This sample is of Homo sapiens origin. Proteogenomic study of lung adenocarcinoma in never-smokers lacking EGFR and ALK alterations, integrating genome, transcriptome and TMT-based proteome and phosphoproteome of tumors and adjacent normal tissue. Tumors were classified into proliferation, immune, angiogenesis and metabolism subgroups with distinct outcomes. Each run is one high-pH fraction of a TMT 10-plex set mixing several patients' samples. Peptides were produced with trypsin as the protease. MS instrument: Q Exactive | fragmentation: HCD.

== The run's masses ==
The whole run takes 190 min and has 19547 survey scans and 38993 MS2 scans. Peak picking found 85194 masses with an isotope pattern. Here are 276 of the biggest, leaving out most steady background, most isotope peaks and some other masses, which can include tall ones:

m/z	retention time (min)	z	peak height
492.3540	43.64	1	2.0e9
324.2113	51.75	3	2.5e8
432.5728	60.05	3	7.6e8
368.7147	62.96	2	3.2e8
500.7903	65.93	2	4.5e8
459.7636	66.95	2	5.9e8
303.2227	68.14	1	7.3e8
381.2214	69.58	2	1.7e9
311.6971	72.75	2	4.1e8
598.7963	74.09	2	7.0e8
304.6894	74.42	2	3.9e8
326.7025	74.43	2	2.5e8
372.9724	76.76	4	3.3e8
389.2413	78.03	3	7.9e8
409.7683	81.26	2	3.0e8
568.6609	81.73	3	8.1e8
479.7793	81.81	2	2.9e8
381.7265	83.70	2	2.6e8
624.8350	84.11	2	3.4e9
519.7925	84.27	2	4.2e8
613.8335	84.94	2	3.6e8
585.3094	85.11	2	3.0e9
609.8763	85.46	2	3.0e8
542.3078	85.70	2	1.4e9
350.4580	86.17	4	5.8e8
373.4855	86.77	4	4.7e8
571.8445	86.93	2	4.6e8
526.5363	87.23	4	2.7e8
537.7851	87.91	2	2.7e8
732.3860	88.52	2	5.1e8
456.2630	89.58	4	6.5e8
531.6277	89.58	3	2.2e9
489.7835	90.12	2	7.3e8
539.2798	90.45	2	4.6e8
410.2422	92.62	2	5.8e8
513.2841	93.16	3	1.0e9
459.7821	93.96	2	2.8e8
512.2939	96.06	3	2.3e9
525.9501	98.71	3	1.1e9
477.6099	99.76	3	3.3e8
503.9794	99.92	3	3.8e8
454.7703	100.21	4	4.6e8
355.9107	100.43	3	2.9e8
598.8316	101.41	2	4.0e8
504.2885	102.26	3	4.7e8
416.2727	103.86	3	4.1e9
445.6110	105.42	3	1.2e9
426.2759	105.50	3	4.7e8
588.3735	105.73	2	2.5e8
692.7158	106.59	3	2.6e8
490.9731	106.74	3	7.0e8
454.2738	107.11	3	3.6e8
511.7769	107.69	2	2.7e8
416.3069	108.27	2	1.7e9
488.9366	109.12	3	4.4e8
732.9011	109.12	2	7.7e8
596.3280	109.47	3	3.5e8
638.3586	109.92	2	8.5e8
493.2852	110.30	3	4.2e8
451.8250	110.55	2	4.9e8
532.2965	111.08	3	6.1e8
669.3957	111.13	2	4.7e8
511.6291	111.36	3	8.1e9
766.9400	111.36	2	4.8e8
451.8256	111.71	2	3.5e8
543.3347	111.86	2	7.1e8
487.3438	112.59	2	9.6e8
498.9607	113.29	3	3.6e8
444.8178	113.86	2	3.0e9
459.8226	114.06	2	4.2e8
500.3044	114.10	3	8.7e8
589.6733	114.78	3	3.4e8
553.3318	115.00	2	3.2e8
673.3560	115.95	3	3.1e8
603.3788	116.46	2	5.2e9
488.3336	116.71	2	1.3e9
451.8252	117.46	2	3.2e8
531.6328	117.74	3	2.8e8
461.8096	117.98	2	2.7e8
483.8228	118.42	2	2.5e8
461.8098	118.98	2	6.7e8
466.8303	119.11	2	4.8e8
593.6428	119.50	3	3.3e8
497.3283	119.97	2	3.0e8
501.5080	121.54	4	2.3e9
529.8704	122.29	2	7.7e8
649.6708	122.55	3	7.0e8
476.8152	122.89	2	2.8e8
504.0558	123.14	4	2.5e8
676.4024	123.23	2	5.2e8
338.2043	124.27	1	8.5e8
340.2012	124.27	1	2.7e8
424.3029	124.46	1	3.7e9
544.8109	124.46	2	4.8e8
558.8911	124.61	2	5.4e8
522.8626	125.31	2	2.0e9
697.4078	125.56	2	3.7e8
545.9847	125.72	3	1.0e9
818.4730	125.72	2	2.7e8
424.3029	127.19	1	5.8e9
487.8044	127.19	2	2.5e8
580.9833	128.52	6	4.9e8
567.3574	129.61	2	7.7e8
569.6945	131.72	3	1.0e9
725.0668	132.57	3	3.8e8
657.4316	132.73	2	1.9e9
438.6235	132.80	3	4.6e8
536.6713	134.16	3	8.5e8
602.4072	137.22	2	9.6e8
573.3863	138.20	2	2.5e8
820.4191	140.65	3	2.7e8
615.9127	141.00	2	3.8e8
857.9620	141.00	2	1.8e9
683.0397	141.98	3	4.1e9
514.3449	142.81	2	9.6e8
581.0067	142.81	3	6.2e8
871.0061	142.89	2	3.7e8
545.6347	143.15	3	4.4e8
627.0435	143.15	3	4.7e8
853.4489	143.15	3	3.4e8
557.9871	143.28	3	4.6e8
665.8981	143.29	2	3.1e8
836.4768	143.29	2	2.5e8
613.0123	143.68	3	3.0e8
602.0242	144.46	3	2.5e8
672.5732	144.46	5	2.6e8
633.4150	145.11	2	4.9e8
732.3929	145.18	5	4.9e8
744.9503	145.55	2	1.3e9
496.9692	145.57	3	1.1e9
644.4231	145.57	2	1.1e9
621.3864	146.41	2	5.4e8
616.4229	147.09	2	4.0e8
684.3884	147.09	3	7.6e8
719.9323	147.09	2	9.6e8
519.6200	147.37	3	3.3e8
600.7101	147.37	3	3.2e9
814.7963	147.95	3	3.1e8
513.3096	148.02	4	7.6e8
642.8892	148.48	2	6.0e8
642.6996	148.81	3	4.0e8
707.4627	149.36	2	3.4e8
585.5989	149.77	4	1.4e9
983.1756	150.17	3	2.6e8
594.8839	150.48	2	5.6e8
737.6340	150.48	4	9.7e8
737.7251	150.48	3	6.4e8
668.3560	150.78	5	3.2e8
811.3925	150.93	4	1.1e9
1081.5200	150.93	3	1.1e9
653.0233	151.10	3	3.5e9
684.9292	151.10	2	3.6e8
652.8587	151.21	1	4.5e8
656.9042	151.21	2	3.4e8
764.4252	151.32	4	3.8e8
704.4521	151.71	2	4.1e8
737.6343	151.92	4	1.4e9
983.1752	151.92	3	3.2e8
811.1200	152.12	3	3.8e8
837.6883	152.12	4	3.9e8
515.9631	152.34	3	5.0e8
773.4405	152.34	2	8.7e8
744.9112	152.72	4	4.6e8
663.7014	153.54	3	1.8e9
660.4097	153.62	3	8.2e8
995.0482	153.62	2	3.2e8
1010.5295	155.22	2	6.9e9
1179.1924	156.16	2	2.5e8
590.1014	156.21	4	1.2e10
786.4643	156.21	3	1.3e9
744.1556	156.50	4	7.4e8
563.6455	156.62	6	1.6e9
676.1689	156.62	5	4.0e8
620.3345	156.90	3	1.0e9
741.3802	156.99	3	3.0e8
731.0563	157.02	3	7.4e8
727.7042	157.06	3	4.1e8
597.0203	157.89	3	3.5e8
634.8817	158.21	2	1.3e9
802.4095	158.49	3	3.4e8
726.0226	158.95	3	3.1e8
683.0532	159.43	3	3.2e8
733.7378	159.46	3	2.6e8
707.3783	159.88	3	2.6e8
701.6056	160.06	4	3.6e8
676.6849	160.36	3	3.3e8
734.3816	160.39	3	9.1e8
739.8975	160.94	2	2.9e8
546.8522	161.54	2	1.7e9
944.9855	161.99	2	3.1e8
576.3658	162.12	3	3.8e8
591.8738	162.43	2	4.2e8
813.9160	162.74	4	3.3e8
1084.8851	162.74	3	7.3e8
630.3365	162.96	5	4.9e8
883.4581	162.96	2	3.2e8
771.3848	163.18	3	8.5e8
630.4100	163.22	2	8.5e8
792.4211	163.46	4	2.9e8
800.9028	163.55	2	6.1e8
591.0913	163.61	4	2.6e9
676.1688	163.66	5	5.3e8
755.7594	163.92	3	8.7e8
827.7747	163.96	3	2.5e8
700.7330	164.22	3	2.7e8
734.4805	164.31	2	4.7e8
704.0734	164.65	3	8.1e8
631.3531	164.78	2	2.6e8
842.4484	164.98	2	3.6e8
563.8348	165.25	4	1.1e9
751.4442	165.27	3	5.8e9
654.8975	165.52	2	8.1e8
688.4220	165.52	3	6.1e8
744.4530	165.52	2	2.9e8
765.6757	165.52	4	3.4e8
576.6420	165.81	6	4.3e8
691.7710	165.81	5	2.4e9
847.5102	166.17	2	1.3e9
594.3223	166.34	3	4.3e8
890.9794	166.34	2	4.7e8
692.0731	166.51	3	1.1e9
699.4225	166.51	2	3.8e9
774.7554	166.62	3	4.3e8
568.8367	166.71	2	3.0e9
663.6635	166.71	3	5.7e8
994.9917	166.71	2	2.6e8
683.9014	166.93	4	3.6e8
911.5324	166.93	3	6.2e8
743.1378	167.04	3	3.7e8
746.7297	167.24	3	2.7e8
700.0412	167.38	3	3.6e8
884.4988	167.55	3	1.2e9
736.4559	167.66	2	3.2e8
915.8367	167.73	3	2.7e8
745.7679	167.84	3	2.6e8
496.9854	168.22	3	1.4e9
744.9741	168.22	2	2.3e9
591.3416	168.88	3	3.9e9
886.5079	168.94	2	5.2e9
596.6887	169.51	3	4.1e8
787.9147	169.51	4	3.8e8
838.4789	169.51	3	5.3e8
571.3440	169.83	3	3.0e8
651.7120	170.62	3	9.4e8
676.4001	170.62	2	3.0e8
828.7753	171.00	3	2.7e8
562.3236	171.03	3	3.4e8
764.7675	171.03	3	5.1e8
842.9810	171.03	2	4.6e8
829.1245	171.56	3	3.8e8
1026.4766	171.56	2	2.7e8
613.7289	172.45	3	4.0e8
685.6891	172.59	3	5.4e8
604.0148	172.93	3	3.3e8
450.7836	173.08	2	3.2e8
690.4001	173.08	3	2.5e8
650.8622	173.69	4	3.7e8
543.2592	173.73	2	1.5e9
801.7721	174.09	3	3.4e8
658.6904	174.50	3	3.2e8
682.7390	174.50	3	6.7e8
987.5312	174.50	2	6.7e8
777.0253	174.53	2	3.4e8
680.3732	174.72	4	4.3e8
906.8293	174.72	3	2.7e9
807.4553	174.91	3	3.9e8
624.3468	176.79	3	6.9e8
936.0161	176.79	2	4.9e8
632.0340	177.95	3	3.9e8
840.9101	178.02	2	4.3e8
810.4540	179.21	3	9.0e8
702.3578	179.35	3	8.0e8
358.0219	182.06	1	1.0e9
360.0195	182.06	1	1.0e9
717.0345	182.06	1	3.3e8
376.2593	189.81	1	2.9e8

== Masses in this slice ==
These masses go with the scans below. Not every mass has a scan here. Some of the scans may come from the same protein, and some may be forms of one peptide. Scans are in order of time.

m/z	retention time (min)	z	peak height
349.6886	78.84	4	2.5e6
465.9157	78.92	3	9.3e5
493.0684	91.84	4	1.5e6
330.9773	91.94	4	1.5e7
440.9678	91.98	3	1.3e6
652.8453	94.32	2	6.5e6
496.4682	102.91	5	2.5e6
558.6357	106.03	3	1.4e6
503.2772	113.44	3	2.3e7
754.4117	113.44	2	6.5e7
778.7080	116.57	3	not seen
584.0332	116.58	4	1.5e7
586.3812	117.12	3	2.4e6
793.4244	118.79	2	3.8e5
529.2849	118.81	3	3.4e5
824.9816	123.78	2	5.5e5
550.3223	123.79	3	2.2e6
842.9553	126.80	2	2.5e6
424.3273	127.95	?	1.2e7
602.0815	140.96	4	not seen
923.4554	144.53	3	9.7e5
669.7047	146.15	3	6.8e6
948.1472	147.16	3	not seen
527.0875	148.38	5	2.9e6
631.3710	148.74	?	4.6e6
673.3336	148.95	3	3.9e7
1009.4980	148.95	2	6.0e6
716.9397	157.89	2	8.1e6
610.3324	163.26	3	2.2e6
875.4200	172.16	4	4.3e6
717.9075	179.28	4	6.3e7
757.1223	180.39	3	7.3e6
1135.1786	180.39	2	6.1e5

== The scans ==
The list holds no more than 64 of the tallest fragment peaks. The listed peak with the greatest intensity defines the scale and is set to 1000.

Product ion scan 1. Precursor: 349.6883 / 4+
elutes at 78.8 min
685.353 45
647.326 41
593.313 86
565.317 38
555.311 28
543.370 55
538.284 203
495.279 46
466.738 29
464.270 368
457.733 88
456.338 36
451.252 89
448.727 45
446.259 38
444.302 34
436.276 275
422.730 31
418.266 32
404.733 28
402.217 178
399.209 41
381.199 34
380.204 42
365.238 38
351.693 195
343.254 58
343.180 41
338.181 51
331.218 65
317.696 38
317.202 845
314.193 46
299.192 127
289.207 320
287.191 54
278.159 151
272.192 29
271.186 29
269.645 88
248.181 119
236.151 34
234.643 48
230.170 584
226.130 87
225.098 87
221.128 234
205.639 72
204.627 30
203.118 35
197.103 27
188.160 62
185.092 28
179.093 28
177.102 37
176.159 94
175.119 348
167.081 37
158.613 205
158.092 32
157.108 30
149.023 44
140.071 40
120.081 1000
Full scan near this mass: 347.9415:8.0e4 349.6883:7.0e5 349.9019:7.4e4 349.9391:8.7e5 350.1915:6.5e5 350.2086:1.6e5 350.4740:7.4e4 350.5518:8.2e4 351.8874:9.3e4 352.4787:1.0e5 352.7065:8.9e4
What it could be:
#1 [+229.1629]-SFETFSHRR [99%]
From: Aldehyde dehydrogenase, dimeric NADP-preferring (ALDH3A1, P30838)
Peaks accounted for: 120.081 is imm. F, 157.108 is y1-H2O+, 158.092 is y1-NH3+, 175.119 is y1+, 197.103 is internal SH-CO, 225.098 is internal SH, 226.130 is y3-NH3++, 230.170 is intact tag, 234.643 is y3++, 269.645 is y4-NH3++, 278.159 is y4++, 289.207 is a1+, 314.193 is y2-NH3+, 317.202 is b1+, 331.218 is y2+, 343.180 is y5-NH3++, 351.693 is y5++, 381.199 is internal SHR, 402.217 is y6++, 436.276 is a2+, 446.259 is b2-H2O+, 451.252 is y3-NH3+, 457.733 is y7-H2O++, 464.270 is b2+, 466.738 is y7++, 538.284 is y4-NH3+, 555.311 is y4+, 565.317 is a3+, 593.313 is b3+, 685.353 is y5-NH3+

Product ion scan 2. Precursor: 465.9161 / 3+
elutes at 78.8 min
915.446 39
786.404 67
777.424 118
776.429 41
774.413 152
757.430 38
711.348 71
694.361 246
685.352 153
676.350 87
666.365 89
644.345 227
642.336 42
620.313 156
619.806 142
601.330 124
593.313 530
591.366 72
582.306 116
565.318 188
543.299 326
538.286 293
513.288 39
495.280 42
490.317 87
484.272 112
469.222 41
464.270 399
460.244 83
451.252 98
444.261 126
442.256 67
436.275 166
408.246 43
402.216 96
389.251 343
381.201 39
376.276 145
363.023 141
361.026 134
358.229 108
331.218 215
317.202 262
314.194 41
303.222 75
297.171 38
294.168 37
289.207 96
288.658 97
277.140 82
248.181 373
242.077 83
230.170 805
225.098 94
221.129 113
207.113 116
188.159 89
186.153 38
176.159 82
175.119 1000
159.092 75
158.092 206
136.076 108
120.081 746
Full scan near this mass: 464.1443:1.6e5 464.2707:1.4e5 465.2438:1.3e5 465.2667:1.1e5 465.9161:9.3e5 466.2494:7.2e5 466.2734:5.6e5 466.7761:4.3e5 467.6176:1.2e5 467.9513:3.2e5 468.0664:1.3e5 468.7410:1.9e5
The same neutral mass as scan 1, at another charge and at about the same time. Recurring here: scan 1's b1+, b2+, b3+, y1+, y2+ and y6++.
What it could be:
#1 [+229.1629]-SFETFSHRR [99%]
From: Aldehyde dehydrogenase, dimeric NADP-preferring (ALDH3A1, P30838)
Peaks accounted for: 120.081 is imm. F, 158.092 is y1-NH3+, 175.119 is y1+, 225.098 is internal SH, 230.170 is intact tag, 289.207 is a1+, 294.168 is internal HR, 314.194 is y2-NH3+, 317.202 is b1+, 331.218 is y2+, 381.201 is internal SHR, 402.216 is y6++, 436.275 is a2+, 451.252 is y3-NH3+, 460.244 is p-NH3+++, 464.270 is b2+, 538.286 is y4-NH3+, 565.318 is a3+, 593.313 is b3+, 666.365 is a4+, 676.350 is b4-H2O+, 685.352 is y5-NH3+, 694.361 is b4+, 786.404 is y6-NH3+, 915.446 is y7-NH3+

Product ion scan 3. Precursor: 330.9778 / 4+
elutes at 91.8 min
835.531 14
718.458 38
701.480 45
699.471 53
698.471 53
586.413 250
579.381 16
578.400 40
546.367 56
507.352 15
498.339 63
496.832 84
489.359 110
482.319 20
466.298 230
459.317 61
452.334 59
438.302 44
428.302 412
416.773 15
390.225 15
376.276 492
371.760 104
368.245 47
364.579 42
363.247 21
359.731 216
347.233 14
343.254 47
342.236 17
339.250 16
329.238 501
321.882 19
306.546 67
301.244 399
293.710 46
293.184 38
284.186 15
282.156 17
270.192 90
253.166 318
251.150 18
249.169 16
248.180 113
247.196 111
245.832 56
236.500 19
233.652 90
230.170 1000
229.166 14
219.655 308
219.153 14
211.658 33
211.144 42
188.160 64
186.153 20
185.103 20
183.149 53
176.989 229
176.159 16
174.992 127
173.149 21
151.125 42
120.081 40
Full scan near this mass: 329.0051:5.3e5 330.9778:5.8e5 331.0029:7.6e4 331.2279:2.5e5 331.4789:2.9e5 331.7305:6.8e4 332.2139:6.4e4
What it could be:
#1 [+229.1629]-VHLRPLK[+229.1629] [99%]
From: Mitochondrial inner membrane m-AAA protease component AFG3L2 (AFG3L2, Q9Y4W6)
Peaks accounted for: 183.149 is internal PL-CO, 211.144 is internal PL, 230.170 is intact tag, 233.652 is b2++, 245.832 is b4+++, 251.150 is internal HL, 270.192 is internal LR, 293.710 is y3++, 301.244 is a1+, 329.238 is b1+, 359.731 is b4-NH3++, 363.247 is y4-NH3++, 368.245 is b4++, 371.760 is y4++, 376.276 is y1+, 416.773 is b5++, 428.302 is y5++, 438.302 is a2+, 466.298 is b2+, 489.359 is y2+, 496.832 is y6++, 579.381 is b3+, 586.413 is y3+, 718.458 is b4-NH3+

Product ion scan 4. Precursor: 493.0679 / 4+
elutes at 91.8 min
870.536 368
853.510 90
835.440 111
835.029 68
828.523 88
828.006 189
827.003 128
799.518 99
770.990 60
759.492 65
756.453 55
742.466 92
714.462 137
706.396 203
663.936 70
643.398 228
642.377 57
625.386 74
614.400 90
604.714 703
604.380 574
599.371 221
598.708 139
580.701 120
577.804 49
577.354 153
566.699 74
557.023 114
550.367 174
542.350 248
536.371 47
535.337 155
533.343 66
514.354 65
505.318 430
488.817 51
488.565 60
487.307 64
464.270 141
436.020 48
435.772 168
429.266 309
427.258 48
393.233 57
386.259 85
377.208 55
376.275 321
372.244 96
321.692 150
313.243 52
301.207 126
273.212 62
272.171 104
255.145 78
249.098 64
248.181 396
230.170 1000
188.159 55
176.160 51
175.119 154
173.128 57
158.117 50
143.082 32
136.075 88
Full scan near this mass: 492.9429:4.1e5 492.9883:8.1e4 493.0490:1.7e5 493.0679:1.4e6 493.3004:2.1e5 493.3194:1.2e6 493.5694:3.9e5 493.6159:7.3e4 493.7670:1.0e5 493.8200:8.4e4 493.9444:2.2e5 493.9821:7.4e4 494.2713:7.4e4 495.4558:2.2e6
What it could be:
#1 [+229.1629]-AAGLTVK[+229.1629]PSGK[+229.1629]PR [99%]
From: Melanophilin (MLPH, Q9BV36)
Peaks accounted for: 175.119 is y1+, 230.170 is intact tag, 255.145 is y2-NH3+, 272.171 is y2+, 273.212 is a1+, 301.207 is b1+, 372.244 is b2+, 427.258 is y6-NH3++, 429.266 is b3+, 435.772 is y6++, 488.565 is p-H2O++++, 488.817 is p-NH3++++, 514.354 is a4+, 533.343 is y11+++, 542.350 is b4+, 550.367 is b7++, 557.023 is y12+++, 566.699 is b11+++, 599.371 is internal K[+229.1629]PSG, 614.400 is y7++, 625.386 is b5-H2O+, 643.398 is b5+, 663.936 is y8++, 714.462 is y9++, 742.466 is b6+, 756.453 is y5-NH3+, 799.518 is y11++, 835.029 is y12++, 853.510 is y6-NH3+, 870.536 is y6+

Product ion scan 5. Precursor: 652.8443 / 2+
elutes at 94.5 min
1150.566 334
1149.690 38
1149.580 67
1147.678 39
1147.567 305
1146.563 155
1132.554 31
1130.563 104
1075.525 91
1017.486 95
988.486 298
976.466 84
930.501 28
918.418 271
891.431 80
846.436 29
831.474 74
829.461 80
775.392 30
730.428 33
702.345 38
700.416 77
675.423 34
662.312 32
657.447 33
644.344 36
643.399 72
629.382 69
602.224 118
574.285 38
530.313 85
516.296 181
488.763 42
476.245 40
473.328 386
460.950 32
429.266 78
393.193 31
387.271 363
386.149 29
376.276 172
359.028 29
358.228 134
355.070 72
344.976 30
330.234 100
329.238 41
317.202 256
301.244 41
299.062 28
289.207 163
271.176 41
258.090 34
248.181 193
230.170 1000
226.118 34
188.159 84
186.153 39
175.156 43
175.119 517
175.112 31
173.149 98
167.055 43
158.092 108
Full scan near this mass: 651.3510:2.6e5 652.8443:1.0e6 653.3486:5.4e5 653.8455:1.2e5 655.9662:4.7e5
What it could be:
#1 [+229.1629]-SPC[+57.0215]QTDVLR [99%]
From: Interferon-induced protein with tetratricopeptide repeats 3 (IFIT3, O14879)
Peaks accounted for: 158.092 is y1-NH3+, 175.119 is y1+, 230.170 is intact tag, 271.176 is y2-NH3+, 289.207 is a1+, 317.202 is b1+, 386.149 is internal PC[+57.0215]Q, 387.271 is y3+, 574.285 is b3+, 602.224 is internal PC[+57.0215]QTD, 702.345 is b4+, 891.431 is y7+, 918.418 is b6+, 988.486 is y8+, 1017.486 is b7+, 1130.563 is b8+

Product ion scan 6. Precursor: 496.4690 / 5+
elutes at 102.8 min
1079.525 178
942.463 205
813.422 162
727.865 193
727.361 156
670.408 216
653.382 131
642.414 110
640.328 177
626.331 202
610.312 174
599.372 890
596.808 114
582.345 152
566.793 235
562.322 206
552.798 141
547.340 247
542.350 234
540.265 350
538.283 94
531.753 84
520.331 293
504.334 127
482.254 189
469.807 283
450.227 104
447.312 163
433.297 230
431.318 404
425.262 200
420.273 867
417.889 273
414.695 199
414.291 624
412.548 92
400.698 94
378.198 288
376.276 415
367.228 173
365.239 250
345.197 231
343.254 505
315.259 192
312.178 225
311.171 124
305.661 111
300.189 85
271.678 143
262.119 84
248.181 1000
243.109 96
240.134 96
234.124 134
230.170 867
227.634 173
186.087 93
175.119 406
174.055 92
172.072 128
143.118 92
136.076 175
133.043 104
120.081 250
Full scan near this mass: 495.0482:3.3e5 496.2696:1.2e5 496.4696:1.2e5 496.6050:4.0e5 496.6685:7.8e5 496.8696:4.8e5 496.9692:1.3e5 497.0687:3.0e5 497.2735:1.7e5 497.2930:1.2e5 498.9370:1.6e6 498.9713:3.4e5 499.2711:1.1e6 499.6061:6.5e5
What it could be:
#1 [+229.1629]-IAQGAANGINFLHENHHIHR [99%]
From: Interleukin-1 receptor-associated kinase 4 (IRAK4, Q9NWZ3)
Peaks accounted for: 120.081 is imm. F, 175.119 is y1+, 230.170 is intact tag, 243.109 is internal ANG, 312.178 is y2+, 315.259 is a1+, 343.254 is b1+, 414.291 is b2+, 425.262 is y3+, 531.753 is y8-NH3++, 540.265 is y8++, 542.350 is b3+, 562.322 is y4+, 582.345 is b4-NH3+, 596.808 is y9++, 599.372 is b4+, 642.414 is a5+, 653.382 is b5-NH3+, 670.408 is b5+, 727.361 is y11++, 727.865 is y11++ isotope, 813.422 is y6+, 942.463 is y7+, 1079.525 is y8+

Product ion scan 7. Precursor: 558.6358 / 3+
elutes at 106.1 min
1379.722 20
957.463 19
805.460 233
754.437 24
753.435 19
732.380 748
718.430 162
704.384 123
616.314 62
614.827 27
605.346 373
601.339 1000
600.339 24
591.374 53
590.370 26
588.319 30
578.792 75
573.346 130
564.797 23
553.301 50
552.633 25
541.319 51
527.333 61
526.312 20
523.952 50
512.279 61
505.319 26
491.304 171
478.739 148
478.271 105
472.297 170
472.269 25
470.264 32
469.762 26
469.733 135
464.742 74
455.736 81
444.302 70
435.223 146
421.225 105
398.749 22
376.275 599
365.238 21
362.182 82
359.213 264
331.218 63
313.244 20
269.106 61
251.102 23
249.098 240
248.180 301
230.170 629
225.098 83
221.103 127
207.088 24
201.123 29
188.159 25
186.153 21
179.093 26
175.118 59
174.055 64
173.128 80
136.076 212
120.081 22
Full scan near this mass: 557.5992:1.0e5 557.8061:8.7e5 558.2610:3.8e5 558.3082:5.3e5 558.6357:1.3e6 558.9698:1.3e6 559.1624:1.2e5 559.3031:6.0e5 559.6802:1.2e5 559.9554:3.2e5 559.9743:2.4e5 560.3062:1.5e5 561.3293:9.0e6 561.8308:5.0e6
What it could be:
#1 [+229.1629]-EIEMHSINDK[+229.1629] [99%]
From: 3-ketodihydrosphingosine reductase (KDSR, Q06136)
Peaks accounted for: 173.128 is internal SI-CO, 201.123 is internal SI, 207.088 is internal HS-H2O, 225.098 is internal HS, 230.170 is intact tag, 269.106 is internal MH, 331.218 is a1+, 359.213 is b1+, 376.275 is y1+, 435.223 is b5++, 444.302 is a2+, 469.733 is b6-H2O++, 472.297 is b2+, 478.739 is b6++, 491.304 is y2+, 552.633 is p-H2O+++, 573.346 is a3+, 588.319 is y3-NH3+, 601.339 is b3+, 605.346 is y3+, 704.384 is a4+, 718.430 is y4+, 732.380 is b4+, 805.460 is y5+

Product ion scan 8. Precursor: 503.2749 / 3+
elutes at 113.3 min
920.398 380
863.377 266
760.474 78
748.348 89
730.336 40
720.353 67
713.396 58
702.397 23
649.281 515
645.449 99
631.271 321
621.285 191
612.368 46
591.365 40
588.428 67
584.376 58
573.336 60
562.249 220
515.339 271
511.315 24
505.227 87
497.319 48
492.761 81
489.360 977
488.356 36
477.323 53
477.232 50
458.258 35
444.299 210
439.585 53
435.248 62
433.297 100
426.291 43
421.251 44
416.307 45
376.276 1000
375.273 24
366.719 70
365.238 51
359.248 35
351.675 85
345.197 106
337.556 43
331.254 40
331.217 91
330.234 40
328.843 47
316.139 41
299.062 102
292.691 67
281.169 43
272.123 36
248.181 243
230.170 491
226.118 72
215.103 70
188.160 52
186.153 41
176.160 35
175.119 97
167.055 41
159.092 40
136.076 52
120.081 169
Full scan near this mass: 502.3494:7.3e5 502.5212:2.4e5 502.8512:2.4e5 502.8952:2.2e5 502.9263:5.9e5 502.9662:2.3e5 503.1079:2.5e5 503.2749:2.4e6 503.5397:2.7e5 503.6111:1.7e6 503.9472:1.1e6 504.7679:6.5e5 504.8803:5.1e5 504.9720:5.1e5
What it could be:
#1 [+229.1629]-DC[+57.0215]GSVDGVIK[+229.1629] [90%]
From: NPC intracellular cholesterol transporter 2 (NPC2, P61916)
Peaks accounted for: 215.103 is internal VD, 230.170 is intact tag, 272.123 is internal VDG, 345.197 is b1+, 359.248 is y1-NH3+, 376.276 is y1+, 477.232 is a2+, 489.360 is y2+, 505.227 is b2+, 562.249 is b3+, 588.428 is y3+, 621.285 is a4+, 631.271 is b4-H2O+, 645.449 is y4+, 649.281 is b4+, 720.353 is a5+, 730.336 is b5-H2O+, 748.348 is b5+, 760.474 is y5+, 863.377 is b6+, 920.398 is b7+

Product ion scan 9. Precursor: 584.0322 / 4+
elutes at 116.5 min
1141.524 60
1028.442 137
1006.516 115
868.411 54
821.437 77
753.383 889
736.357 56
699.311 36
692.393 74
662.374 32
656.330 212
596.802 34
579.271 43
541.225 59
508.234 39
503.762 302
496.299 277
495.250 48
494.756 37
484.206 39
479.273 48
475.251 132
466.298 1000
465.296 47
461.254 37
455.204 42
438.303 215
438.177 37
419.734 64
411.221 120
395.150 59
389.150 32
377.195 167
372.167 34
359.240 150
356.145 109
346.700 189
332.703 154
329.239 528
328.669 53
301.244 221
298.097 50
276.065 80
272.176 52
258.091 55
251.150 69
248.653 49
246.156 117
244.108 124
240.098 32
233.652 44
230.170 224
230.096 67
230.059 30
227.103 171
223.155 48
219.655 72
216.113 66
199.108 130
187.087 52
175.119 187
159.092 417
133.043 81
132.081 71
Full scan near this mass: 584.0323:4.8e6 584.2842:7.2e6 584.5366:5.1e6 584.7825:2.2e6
What it could be:
#1 [+229.1629]-VHPEEQGWIC[+57.0215]DPC[+57.0215]HLAR [99%]
From: Melanophilin (MLPH, Q9BV36)
Peaks accounted for: 133.043 is imm. C(cam), 159.092 is imm. W, 175.119 is y1+, 199.108 is internal PE-CO, 216.113 is internal GW-CO, 223.155 is internal HL-CO, 227.103 is internal PE, 230.096 is internal PC[+57.0215]-CO, 230.170 is intact tag, 233.652 is b2++, 244.108 is internal GW, 246.156 is y2+, 248.653 is y4++, 251.150 is internal HL, 258.091 is internal PC[+57.0215], 276.065 is internal C[+57.0215]D, 298.097 is internal C[+57.0215]H, 301.244 is a1+, 328.669 is y5++, 329.239 is b1+, 346.700 is b4++, 356.145 is internal PEE, 359.240 is y3+, 372.167 is internal QGW, 377.195 is y6++, 389.150 is internal IC[+57.0215]D, 395.150 is internal PC[+57.0215]H, 411.221 is b5++, 438.303 is a2+, 466.298 is b2+, 475.251 is b6++, 479.273 is y4-NH3+, 484.206 is internal PEEQ, 494.756 is b7-H2O++, 495.250 is b7-NH3++, 496.299 is y4+, 503.762 is b7++, 508.234 is internal PC[+57.0215]HL, 541.225 is internal PEEQG, 579.271 is internal PC[+57.0215]HLA, 596.802 is b8++, 656.330 is y5+, 692.393 is b4+, 736.357 is y6-NH3+, 753.383 is y6+, 821.437 is b5+, 868.411 is y7+, 1006.516 is b7+, 1028.442 is y8+, 1141.524 is y9+

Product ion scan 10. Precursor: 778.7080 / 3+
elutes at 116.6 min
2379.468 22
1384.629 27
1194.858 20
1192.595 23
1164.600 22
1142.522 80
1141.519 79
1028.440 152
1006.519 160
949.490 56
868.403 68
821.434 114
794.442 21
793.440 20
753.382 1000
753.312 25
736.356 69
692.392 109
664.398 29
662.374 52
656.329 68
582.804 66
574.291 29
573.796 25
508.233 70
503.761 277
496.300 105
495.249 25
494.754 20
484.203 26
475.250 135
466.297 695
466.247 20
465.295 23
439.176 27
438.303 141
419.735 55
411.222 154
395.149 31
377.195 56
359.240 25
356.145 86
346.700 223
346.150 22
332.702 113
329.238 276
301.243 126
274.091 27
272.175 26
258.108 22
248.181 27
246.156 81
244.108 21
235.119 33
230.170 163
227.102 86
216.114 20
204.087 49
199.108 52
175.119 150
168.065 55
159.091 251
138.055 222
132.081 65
What it could be:
#1 [+229.1629]-VHPEEQGWIC[+57.0215]DPC[+57.0215]HLAR via the M+1 peak [99%]
From: Melanophilin (MLPH, Q9BV36)
Peaks accounted for: 159.091 is imm. W, 175.119 is y1+, 199.108 is internal PE-CO, 216.114 is internal GW-CO, 227.102 is internal PE, 230.170 is intact tag, 235.119 is internal HP, 244.108 is internal GW, 246.156 is y2+, 258.108 is internal EQ, 301.243 is a1+, 329.238 is b1+, 346.700 is b4++, 356.145 is internal PEE, 359.240 is y3+, 377.195 is y6++, 395.149 is internal PC[+57.0215]H, 411.222 is b5++, 438.303 is a2+, 466.247 is b6-H2O++, 466.297 is b2+, 475.250 is b6++, 484.203 is internal PEEQ, 494.754 is b7-H2O++, 495.249 is b7-NH3++, 496.300 is y4+, 503.761 is b7++, 508.233 is internal PC[+57.0215]HL, 656.329 is y5+, 664.398 is a4+, 692.392 is b4+, 736.356 is y6-NH3+, 753.382 is y6+, 793.440 is a5+, 794.442 is a5+ isotope, 821.434 is b5+, 868.403 is y7+, 949.490 is b6+, 1006.519 is b7+, 1028.440 is y8+, 1141.519 is y9+, 1142.522 is y9+ isotope, 1164.600 is a8+, 1192.595 is b8+, 1384.629 is y11+

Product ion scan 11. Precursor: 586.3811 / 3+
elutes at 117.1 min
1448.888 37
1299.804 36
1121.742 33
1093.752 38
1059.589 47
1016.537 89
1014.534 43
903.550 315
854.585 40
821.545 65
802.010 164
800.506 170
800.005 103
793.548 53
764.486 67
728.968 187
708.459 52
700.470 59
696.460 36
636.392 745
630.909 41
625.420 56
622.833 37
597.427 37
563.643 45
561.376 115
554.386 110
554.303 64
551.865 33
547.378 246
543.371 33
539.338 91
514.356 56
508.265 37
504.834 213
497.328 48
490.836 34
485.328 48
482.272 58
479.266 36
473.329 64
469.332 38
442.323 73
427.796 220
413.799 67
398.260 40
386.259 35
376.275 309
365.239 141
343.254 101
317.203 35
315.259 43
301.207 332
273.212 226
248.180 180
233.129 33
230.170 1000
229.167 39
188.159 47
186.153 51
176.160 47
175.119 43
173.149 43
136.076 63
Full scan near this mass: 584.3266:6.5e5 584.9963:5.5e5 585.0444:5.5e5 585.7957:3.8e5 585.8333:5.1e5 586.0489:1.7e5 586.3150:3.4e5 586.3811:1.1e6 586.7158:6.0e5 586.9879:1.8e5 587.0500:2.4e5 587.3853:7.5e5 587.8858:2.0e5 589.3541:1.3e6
What it could be:
#1 [+229.1629]-APVK[+229.1629]PGIPYK[+229.1629] [99%]
From: NAD(P) transhydrogenase, mitochondrial (NNT, Q13423)
Peaks accounted for: 136.076 is imm. Y, 230.170 is intact tag, 273.212 is a1+, 301.207 is b1+, 376.275 is y1+, 398.260 is b2+, 427.796 is b4++, 469.332 is a3+, 497.328 is b3+, 504.834 is b6++, 539.338 is y2+, 554.386 is internal PVK[+229.1629], 561.376 is b7++, 625.420 is internal K[+229.1629]PGI, 630.909 is y7++, 636.392 is y3+, 708.459 is internal PVK[+229.1629]PG, 728.968 is y9++, 821.545 is internal PVK[+229.1629]PGI, 854.585 is b4+, 903.550 is y6+, 1093.752 is a7+, 1121.742 is b7+

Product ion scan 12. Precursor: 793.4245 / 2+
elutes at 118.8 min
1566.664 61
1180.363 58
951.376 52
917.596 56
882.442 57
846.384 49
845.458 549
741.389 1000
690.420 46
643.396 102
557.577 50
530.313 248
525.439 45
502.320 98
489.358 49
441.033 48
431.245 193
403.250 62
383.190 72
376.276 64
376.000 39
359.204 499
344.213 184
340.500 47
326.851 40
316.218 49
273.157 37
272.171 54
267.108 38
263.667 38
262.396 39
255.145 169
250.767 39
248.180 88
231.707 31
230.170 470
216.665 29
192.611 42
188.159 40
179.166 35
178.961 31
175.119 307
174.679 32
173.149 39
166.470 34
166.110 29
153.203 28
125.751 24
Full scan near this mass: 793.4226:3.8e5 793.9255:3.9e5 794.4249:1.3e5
What it could be:
#1 [+229.1629]-NSVLSDPGLDSPR [99%]
From: Rho guanine nucleotide exchange factor 11 (ARHGEF11, O15085)
Peaks accounted for: 175.119 is y1+, 230.170 is intact tag, 255.145 is y2-NH3+, 272.171 is y2+, 316.218 is a1+, 344.213 is b1+, 359.204 is y3+, 383.190 is internal DPGL, 403.250 is a2+, 431.245 is b2+, 502.320 is a3+, 530.313 is b3+, 643.396 is b4+, 741.389 is y7+, 845.458 is b6+

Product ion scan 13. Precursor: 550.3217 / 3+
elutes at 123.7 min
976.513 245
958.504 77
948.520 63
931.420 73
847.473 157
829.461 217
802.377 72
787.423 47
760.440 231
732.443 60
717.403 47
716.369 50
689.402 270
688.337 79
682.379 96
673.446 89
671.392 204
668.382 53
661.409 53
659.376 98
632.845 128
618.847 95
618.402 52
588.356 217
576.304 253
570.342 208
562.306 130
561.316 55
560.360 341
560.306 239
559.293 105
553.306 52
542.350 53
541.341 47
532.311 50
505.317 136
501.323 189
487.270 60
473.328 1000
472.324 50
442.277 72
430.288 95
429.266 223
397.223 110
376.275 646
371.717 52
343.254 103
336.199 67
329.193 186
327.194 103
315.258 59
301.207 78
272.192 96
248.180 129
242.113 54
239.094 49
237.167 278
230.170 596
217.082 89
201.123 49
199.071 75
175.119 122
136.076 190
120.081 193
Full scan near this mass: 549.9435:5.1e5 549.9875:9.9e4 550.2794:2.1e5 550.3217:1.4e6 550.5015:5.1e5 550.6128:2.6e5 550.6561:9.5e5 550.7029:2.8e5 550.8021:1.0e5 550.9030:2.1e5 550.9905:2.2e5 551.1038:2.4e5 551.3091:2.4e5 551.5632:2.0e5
What it could be:
#1 [+229.1629]-LSASTASELSPK[+229.1629] [99%]
From: MAP7 domain-containing protein 1 (MAP7D1, Q3KQU3)
Peaks accounted for: 199.071 is internal SE-H2O, 201.123 is internal LS, 217.082 is internal SE, 230.170 is intact tag, 237.167 is y2++, 315.258 is a1+, 343.254 is b1+, 376.275 is y1+, 430.288 is b2+, 473.328 is y2+, 501.323 is b3+, 542.350 is y3-H2O+, 560.360 is y3+, 570.342 is b4-H2O+, 588.356 is b4+, 661.409 is a5+, 671.392 is b5-H2O+, 673.446 is y4+, 689.402 is b5+, 732.443 is a6+, 760.440 is b6+, 829.461 is b7-H2O+, 847.473 is b7+, 948.520 is a8+, 958.504 is b8-H2O+, 976.513 is b8+

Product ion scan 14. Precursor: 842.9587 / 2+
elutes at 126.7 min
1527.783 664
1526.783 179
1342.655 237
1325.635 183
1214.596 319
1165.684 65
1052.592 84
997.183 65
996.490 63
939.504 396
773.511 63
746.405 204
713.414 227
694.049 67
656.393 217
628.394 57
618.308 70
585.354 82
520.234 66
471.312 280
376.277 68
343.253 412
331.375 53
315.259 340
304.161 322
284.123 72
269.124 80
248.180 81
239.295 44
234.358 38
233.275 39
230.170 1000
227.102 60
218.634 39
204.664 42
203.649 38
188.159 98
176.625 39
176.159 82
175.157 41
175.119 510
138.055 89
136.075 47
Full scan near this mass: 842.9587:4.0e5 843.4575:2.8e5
What it could be:
#1 [+229.1629]-LQGGAGPELISEER [99%]
From: Melanophilin (MLPH, Q9BV36)
Peaks accounted for: 175.119 is y1+, 227.102 is internal PE, 230.170 is intact tag, 284.123 is internal GPE, 304.161 is y2+, 315.259 is a1+, 343.253 is b1+, 471.312 is b2+, 520.234 is y4+, 585.354 is b4+, 628.394 is a5+, 656.393 is b5+, 713.414 is b6+, 746.405 is y6+, 939.504 is b8+, 1052.592 is b9+, 1165.684 is b10+, 1214.596 is y12+, 1325.635 is y13-NH3+, 1342.655 is y13+

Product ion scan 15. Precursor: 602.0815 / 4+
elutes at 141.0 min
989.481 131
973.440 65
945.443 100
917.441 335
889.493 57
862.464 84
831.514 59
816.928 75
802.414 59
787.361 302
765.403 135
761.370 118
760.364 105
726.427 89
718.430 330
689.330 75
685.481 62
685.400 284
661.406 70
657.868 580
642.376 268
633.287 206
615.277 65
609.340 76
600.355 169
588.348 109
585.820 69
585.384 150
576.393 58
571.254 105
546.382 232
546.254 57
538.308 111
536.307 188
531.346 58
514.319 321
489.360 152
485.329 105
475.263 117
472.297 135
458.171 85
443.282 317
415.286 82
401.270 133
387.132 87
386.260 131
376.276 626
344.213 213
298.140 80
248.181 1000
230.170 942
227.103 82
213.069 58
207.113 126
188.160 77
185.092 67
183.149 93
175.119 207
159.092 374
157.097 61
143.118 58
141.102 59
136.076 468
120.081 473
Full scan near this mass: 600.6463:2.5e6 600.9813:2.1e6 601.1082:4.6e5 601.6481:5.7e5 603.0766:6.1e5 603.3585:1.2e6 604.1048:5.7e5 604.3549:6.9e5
What it could be:
#1 [+229.1629]-NVAQYGLDPATRYPNLNLR via the M+1 peak [99%]
From: [F-actin]-monooxygenase MICAL1 (MICAL1, Q8TDZ2)
Peaks accounted for: 136.076 is imm. Y, 175.119 is y1+, 230.170 is intact tag, 344.213 is b1+, 415.286 is a2+, 443.282 is b2+, 514.319 is b3+, 609.340 is y10++, 642.376 is b4+, 657.868 is y11++, 726.427 is y6+, 862.464 is b6+, 889.493 is y7+

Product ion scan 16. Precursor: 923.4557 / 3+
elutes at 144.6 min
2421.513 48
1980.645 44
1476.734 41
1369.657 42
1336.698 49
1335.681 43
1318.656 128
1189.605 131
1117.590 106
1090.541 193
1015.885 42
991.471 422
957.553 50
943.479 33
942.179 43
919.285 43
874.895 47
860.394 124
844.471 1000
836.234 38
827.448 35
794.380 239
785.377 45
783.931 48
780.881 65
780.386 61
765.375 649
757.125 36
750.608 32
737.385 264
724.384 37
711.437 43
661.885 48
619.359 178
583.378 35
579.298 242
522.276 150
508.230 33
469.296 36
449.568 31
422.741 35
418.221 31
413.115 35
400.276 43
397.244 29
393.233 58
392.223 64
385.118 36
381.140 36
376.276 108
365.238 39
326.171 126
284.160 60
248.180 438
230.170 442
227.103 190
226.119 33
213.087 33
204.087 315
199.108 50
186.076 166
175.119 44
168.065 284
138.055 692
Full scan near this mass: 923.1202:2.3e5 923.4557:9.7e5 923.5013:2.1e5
What it could be:
#1 [+229.1629]-YEGWPEVVEM[+15.9949]EGC[+57.0215]IPQK[+229.1629]QD [90%]
From: Protein FAM3C (FAM3C, Q92520)
Peaks accounted for: 199.108 is internal PE-CO, 226.119 is internal PQ, 227.103 is internal PE, 230.170 is intact tag, 326.171 is internal PEV, 365.238 is a1+, 393.233 is b1+, 422.741 is y5++, 522.276 is b2+, 579.298 is b3+, 583.378 is internal PQK[+229.1629], 619.359 is y3+, 711.437 is internal PQK[+229.1629]Q, 737.385 is a4+, 765.375 is b4+, 827.448 is y5-NH3+, 844.471 is y5+, 957.553 is y6+, 991.471 is b6+, 1090.541 is b7+, 1117.590 is y7+, 1189.605 is b8+, 1318.656 is b9+

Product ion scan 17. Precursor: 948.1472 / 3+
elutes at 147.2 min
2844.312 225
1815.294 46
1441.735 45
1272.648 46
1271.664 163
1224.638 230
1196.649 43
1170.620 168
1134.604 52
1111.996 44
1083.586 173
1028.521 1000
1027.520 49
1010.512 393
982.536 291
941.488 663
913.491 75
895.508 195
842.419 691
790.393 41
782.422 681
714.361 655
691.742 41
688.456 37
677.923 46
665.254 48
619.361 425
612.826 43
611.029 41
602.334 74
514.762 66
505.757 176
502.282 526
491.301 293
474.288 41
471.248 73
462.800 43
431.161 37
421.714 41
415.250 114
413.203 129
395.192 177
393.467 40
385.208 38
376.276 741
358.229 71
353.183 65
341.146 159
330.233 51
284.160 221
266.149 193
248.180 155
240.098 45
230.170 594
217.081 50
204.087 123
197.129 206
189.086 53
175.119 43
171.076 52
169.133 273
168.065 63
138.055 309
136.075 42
What it could be:
#1 [+229.1629]-QGSPDQVSPVSEMTSTSLYQDK[+229.1629] [99%]
From: Microtubule-associated protein 1B (MAP1B, P46821)
Peaks accounted for: 136.075 is imm. Y, 169.133 is internal PV-CO, 171.076 is internal TS-H2O, 189.086 is internal TS, 197.129 is internal PV, 217.081 is internal SE, 230.170 is intact tag, 266.149 is internal VSP-H2O, 284.160 is internal VSP, 330.233 is a1+, 341.146 is internal PDQ, 358.229 is b1+, 376.276 is y1+, 413.203 is internal PVSE, 415.250 is b2+, 474.288 is a3+, 491.301 is y2+, 502.282 is b3+, 602.334 is y3-NH3+, 619.361 is y3+, 714.361 is b5+, 782.422 is y4+, 842.419 is b6+, 895.508 is y5+, 913.491 is a7+, 941.488 is b7+, 982.536 is y6+, 1010.512 is b8-H2O+, 1028.521 is b8+, 1083.586 is y7+, 1170.620 is y8+, 1196.649 is a10+, 1224.638 is b10+, 1271.664 is y9+

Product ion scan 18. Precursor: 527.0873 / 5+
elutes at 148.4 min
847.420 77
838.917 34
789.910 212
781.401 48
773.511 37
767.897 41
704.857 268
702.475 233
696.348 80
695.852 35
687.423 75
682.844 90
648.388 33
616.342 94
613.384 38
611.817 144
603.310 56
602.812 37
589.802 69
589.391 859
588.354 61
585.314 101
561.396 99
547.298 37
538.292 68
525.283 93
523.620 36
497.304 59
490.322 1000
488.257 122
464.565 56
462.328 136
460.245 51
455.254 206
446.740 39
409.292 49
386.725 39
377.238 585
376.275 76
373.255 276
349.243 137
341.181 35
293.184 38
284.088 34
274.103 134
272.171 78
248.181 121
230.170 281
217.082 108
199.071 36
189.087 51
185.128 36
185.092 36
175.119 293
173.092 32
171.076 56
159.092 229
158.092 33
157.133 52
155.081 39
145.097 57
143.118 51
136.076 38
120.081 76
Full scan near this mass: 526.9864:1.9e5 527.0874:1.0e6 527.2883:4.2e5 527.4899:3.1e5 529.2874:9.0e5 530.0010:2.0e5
What it could be:
#1 [+229.1629]-FLVLATDGLWETM[+15.9949]HRQDVVR [90%]
From: [Pyruvate dehydrogenase [acetyl-transferring]]-phosphatase 1, mitochondrial (PDP1, Q9P0J1)
Peaks accounted for: 120.081 is imm. F, 145.097 is internal AT-CO, 155.081 is internal AT-H2O, 157.133 is internal LA-CO, 158.092 is y1-NH3+, 159.092 is imm. W, 173.092 is internal AT, 175.119 is y1+, 185.128 is internal LA, 189.087 is internal TD-CO, 199.071 is internal TD-H2O, 217.082 is internal TD, 230.170 is intact tag, 274.103 is internal TDG, 349.243 is a1+, 373.255 is y3+, 377.238 is b1+, 386.725 is y6++, 446.740 is y7-NH3++, 455.254 is y7++, 462.328 is a2+, 490.322 is b2+, 561.396 is a3+, 589.391 is b3+, 616.342 is y5+, 702.475 is b4+, 773.511 is b5+

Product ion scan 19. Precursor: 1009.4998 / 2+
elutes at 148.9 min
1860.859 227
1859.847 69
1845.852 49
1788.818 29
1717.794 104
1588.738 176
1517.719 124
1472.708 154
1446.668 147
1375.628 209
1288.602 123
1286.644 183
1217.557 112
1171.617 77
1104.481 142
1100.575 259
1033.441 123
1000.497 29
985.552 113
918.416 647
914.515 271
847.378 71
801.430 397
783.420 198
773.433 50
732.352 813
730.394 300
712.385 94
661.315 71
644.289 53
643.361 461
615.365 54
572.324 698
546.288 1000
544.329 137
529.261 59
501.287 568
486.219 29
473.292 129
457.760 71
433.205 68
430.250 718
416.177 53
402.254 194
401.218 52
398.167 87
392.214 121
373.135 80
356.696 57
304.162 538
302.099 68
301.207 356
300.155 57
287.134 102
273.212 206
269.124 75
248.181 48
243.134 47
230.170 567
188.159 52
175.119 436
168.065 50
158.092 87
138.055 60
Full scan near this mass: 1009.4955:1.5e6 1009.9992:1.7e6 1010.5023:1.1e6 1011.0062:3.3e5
What it could be:
#1 [+229.1629]-AEAAASALADADADLEER [99%]
From: Charged multivesicular body protein 2a (CHMP2A, O43633)
Peaks accounted for: 158.092 is y1-NH3+, 175.119 is y1+, 230.170 is intact tag, 243.134 is internal LE, 273.212 is a1+, 287.134 is y2-NH3+, 300.155 is internal LAD, 301.207 is b1+, 302.099 is internal DAD, 304.162 is y2+, 373.135 is internal ADAD, 402.254 is a2+, 416.177 is y3-NH3+, 430.250 is b2+, 433.205 is y3+, 473.292 is a3+, 501.287 is b3+, 529.261 is y4-NH3+, 544.329 is a4+, 546.288 is y4+, 572.324 is b4+, 615.365 is a5+, 643.361 is b5+, 644.289 is y5-NH3+, 661.315 is y5+, 712.385 is b6-H2O+, 730.394 is b6+, 732.352 is y6+, 773.433 is a7+, 783.420 is b7-H2O+, 801.430 is b7+, 847.378 is y7+, 914.515 is b8+, 918.416 is y8+, 985.552 is b9+, 1000.497 is p-H2O++, 1033.441 is y9+, 1100.575 is b10+, 1104.481 is y10+, 1171.617 is b11+, 1217.557 is y11+, 1286.644 is b12+, 1288.602 is y12+, 1375.628 is y13+, 1446.668 is y14+, 1472.708 is b14+, 1517.719 is y15+, 1588.738 is y16+, 1717.794 is y17+

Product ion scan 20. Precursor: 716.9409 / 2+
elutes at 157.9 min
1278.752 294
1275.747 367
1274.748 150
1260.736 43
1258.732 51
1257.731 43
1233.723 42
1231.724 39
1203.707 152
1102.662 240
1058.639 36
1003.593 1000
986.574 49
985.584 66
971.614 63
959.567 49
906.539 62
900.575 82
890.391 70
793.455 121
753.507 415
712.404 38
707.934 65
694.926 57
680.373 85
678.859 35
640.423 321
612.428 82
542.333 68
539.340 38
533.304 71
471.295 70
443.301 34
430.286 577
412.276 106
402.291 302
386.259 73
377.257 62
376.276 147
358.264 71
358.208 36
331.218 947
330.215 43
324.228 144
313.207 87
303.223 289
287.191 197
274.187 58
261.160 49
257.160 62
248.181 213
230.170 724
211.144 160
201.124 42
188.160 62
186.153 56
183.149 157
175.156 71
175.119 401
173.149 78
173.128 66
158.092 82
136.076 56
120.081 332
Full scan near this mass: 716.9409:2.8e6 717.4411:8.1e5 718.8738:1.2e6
What it could be:
#1 [+229.1629]-TVPILFASTVR [99%]
From: Long-chain fatty acid transport protein 4 (SLC27A4, Q6P1M0)
Peaks accounted for: 120.081 is imm. F, 158.092 is y1-NH3+, 173.128 is internal TV-CO, 175.119 is y1+, 183.149 is internal PI-CO, 201.124 is internal TV, 211.144 is internal PI, 230.170 is intact tag, 257.160 is y2-NH3+, 261.160 is internal LF, 274.187 is y2+, 303.223 is a1+, 324.228 is internal PIL, 331.218 is b1+, 358.208 is y3-NH3+, 402.291 is a2+, 412.276 is b2-H2O+, 430.286 is b2+, 471.295 is internal PILF, 533.304 is y5+, 542.333 is internal PILFA, 612.428 is a4+, 640.423 is b4+, 680.373 is y6+, 707.934 is p-H2O++, 753.507 is b5+, 793.455 is y7+, 900.575 is b6+, 906.539 is y8+, 971.614 is b7+, 985.584 is y9-H2O+, 986.574 is y9-NH3+, 1003.593 is y9+, 1058.639 is b8+, 1102.662 is y10+

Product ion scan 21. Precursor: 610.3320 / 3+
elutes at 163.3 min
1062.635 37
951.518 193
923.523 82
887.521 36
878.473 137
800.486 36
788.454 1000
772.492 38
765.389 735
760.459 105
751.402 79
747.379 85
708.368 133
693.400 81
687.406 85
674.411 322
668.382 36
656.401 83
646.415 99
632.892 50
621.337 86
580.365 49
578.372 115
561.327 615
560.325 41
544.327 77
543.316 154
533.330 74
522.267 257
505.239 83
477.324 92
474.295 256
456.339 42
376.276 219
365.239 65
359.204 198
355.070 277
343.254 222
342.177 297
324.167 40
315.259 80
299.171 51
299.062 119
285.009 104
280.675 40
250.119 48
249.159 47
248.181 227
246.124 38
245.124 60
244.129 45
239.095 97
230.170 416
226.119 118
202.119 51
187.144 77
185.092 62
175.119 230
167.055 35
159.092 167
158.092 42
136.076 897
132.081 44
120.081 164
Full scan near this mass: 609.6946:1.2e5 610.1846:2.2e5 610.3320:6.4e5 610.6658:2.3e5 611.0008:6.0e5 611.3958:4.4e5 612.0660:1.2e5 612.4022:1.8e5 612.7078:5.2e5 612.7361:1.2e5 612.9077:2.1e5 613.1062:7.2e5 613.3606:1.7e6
What it could be:
#1 [+229.1629]-LMSINYLGSVYPSR [99%]
From: 3-ketodihydrosphingosine reductase (KDSR, Q06136)
Peaks accounted for: 136.076 is imm. Y, 158.092 is y1-NH3+, 175.119 is y1+, 185.092 is internal PS, 226.119 is internal GSV-H2O, 230.170 is intact tag, 244.129 is internal GSV, 245.124 is y2-NH3+, 315.259 is a1+, 342.177 is y3-NH3+, 343.254 is b1+, 359.204 is y3+, 474.295 is b2+, 505.239 is y4-NH3+, 522.267 is y4+, 533.330 is a3+, 543.316 is b3-H2O+, 561.327 is b3+, 621.337 is y5+, 646.415 is a4+, 656.401 is b4-H2O+, 674.411 is b4+, 708.368 is y6+, 747.379 is y7-H2O+, 760.459 is a5+, 765.389 is y7+, 788.454 is b5+, 878.473 is y8+, 923.523 is a6+, 951.518 is b6+

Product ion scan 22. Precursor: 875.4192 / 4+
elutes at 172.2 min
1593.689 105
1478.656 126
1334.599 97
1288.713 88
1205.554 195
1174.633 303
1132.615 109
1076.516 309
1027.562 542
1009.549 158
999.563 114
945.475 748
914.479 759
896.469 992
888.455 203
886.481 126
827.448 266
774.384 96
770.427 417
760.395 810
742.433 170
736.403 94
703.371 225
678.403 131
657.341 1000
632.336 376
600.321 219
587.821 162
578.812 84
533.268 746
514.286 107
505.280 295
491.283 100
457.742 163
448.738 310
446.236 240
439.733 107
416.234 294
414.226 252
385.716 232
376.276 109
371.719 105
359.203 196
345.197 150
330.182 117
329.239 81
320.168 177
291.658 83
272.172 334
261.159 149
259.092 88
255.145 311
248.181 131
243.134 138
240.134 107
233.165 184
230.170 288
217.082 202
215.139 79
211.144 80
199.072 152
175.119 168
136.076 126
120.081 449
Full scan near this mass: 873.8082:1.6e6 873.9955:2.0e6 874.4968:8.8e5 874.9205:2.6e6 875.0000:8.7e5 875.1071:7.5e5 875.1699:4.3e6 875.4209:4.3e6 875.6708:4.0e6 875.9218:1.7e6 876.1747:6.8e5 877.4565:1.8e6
What it could be:
#1 [+229.1629]-DAPSGIGSIFLSASELEDGSEEMGQGAVSSSPR via the M+2 peak [99%]
From: Interferon-induced protein with tetratricopeptide repeats 3 (IFIT3, O14879)
Peaks accounted for: 120.081 is imm. F, 175.119 is y1+, 199.072 is internal SE-H2O, 215.139 is internal EL-CO, 217.082 is internal SE, 230.170 is intact tag, 233.165 is internal IF-CO, 243.134 is internal EL, 255.145 is y2-NH3+, 259.092 is internal EE, 261.159 is internal IF, 272.172 is y2+, 345.197 is b1+, 359.203 is y3+, 416.234 is b2+, 446.236 is y4+, 533.268 is y5+, 600.321 is b4+, 632.336 is y6+, 657.341 is b5+, 703.371 is y7+, 742.433 is a6+, 760.395 is y8+, 770.427 is b6+, 827.448 is b7+, 886.481 is a8+, 888.455 is y9+, 896.469 is b8-H2O+, 914.479 is b8+, 945.475 is y10+, 999.563 is a9+, 1009.549 is b9-H2O+, 1027.562 is b9+, 1076.516 is y11+, 1174.633 is b10+, 1205.554 is y12+, 1334.599 is y13+, 1478.656 is y15+, 1593.689 is y16+

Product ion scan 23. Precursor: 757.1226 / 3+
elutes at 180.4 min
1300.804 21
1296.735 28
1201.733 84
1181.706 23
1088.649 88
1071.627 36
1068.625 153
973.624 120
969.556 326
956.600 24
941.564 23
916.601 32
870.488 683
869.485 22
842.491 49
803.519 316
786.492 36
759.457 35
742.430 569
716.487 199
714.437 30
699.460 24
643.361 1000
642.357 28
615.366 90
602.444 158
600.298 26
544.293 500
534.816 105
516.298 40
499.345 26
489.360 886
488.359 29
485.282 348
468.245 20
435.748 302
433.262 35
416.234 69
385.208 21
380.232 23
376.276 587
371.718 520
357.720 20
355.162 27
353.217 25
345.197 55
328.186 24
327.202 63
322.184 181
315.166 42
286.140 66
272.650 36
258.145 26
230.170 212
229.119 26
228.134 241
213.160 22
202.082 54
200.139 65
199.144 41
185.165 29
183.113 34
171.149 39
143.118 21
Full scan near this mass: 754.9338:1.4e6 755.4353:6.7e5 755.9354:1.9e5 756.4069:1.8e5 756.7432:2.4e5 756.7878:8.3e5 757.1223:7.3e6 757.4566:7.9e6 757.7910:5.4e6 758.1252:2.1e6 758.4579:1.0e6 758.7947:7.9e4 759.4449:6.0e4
What it could be:
#1 [+229.1629]-DAQVVQVVLDGLSNILK[+229.1629] [99%]
From: Importin subunit alpha-3 (KPNA4, O00629)
Peaks accounted for: 171.149 is internal VV-CO, 185.165 is internal VL-CO, 199.144 is internal VV, 200.139 is internal QV-CO, 202.082 is internal SN, 213.160 is internal VL, 228.134 is internal QV, 229.119 is internal LD, 230.170 is intact tag, 258.145 is internal GLS, 286.140 is internal LDG, 315.166 is internal LSN, 327.202 is internal QVV, 328.186 is internal VLD, 345.197 is b1+, 376.276 is y1+, 385.208 is internal VLDG, 416.234 is b2+, 489.360 is y2+, 516.298 is a3+, 544.293 is b3+, 602.444 is y3+, 615.366 is a4+, 643.361 is b4+, 699.460 is y4-NH3+, 714.437 is a5+, 716.487 is y4+, 742.430 is b5+, 786.492 is y5-NH3+, 803.519 is y5+, 842.491 is a6+, 870.488 is b6+, 916.601 is y6+, 941.564 is a7+, 956.600 is y7-NH3+, 969.556 is b7+, 973.624 is y7+, 1068.625 is b8+, 1071.627 is y8-NH3+, 1088.649 is y8+, 1181.706 is b9+, 1201.733 is y9+, 1296.735 is b10+, 1300.804 is y10+

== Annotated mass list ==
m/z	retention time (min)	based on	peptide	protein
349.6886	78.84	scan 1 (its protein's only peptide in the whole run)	[+229.1629]-SFETFSHRR	ALDH3A1 (rests on one peptide)
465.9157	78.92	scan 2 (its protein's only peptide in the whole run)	[+229.1629]-SFETFSHRR	ALDH3A1 (rests on one peptide)
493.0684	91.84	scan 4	[+229.1629]-AAGLTVK[+229.1629]PSGK[+229.1629]PR	MLPH
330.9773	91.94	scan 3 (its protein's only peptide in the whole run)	[+229.1629]-VHLRPLK[+229.1629]	AFG3L2 (rests on one peptide)
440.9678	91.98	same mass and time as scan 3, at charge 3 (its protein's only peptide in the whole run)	[+229.1629]-VHLRPLK[+229.1629]	AFG3L2 (rests on one peptide)
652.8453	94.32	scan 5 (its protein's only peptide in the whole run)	[+229.1629]-SPC[+57.0215]QTDVLR	IFIT3 (rests on one peptide)
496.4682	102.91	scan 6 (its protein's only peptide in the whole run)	[+229.1629]-IAQGAANGINFLHENHHIHR	IRAK4 (rests on one peptide)
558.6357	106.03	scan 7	[+229.1629]-EIEMHSINDK[+229.1629]	KDSR
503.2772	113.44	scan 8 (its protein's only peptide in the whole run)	[+229.1629]-DC[+57.0215]GSVDGVIK[+229.1629]	NPC2 (rests on one peptide)
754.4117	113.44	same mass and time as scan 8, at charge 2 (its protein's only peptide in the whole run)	[+229.1629]-DC[+57.0215]GSVDGVIK[+229.1629]	NPC2 (rests on one peptide)
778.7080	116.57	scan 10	[+229.1629]-VHPEEQGWIC[+57.0215]DPC[+57.0215]HLAR via the M+1 peak	MLPH
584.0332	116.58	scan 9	[+229.1629]-VHPEEQGWIC[+57.0215]DPC[+57.0215]HLAR	MLPH
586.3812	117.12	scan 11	[+229.1629]-APVK[+229.1629]PGIPYK[+229.1629]	NNT
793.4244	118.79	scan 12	[+229.1629]-NSVLSDPGLDSPR	ARHGEF11
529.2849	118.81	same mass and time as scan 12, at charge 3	[+229.1629]-NSVLSDPGLDSPR	ARHGEF11
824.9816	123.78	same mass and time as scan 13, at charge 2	[+229.1629]-LSASTASELSPK[+229.1629]	MAP7D1
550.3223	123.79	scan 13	[+229.1629]-LSASTASELSPK[+229.1629]	MAP7D1
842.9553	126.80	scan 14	[+229.1629]-LQGGAGPELISEER	MLPH
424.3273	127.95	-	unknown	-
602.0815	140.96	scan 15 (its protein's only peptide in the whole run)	[+229.1629]-NVAQYGLDPATRYPNLNLR via the M+1 peak	MICAL1 (rests on one peptide)
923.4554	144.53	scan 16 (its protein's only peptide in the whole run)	[+229.1629]-YEGWPEVVEM[+15.9949]EGC[+57.0215]IPQK[+229.1629]QD	FAM3C (rests on one peptide)
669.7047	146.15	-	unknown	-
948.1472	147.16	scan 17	[+229.1629]-QGSPDQVSPVSEMTSTSLYQDK[+229.1629]	MAP1B
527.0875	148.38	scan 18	[+229.1629]-FLVLATDGLWETM[+15.9949]HRQDVVR	PDP1
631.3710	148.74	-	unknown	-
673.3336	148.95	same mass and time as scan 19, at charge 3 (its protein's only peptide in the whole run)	[+229.1629]-AEAAASALADADADLEER	CHMP2A (rests on one peptide)
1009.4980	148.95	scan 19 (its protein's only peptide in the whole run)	[+229.1629]-AEAAASALADADADLEER	CHMP2A (rests on one peptide)
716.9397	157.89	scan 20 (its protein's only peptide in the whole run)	[+229.1629]-TVPILFASTVR	SLC27A4 (rests on one peptide)
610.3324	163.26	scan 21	[+229.1629]-LMSINYLGSVYPSR	KDSR
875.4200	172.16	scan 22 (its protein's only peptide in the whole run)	[+229.1629]-DAPSGIGSIFLSASELEDGSEEMGQGAVSSSPR via the M+2 peak	IFIT3 (rests on one peptide)
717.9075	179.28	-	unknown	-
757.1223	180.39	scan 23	[+229.1629]-DAQVVQVVLDGLSNILK[+229.1629]	KPNA4
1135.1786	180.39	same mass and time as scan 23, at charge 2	[+229.1629]-DAQVVQVVLDGLSNILK[+229.1629]	KPNA4

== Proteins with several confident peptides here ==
- Scans 4, 9, 10 and 14: 3 peptides of Melanophilin (MLPH, Q9BV36). These scans cover residues 95-111, 145-158 and 495-507 of its 600 residues.
- Scans 5 and 22: 2 peptides of Interferon-induced protein with tetratricopeptide repeats 3 (IFIT3, O14879). These scans cover residues 237-245 and 448-480 of its 490 residues.
- Scans 7 and 21: 2 peptides of 3-ketodihydrosphingosine reductase (KDSR, Q06136). These scans cover residues 75-84 and 141-154 of its 332 residues.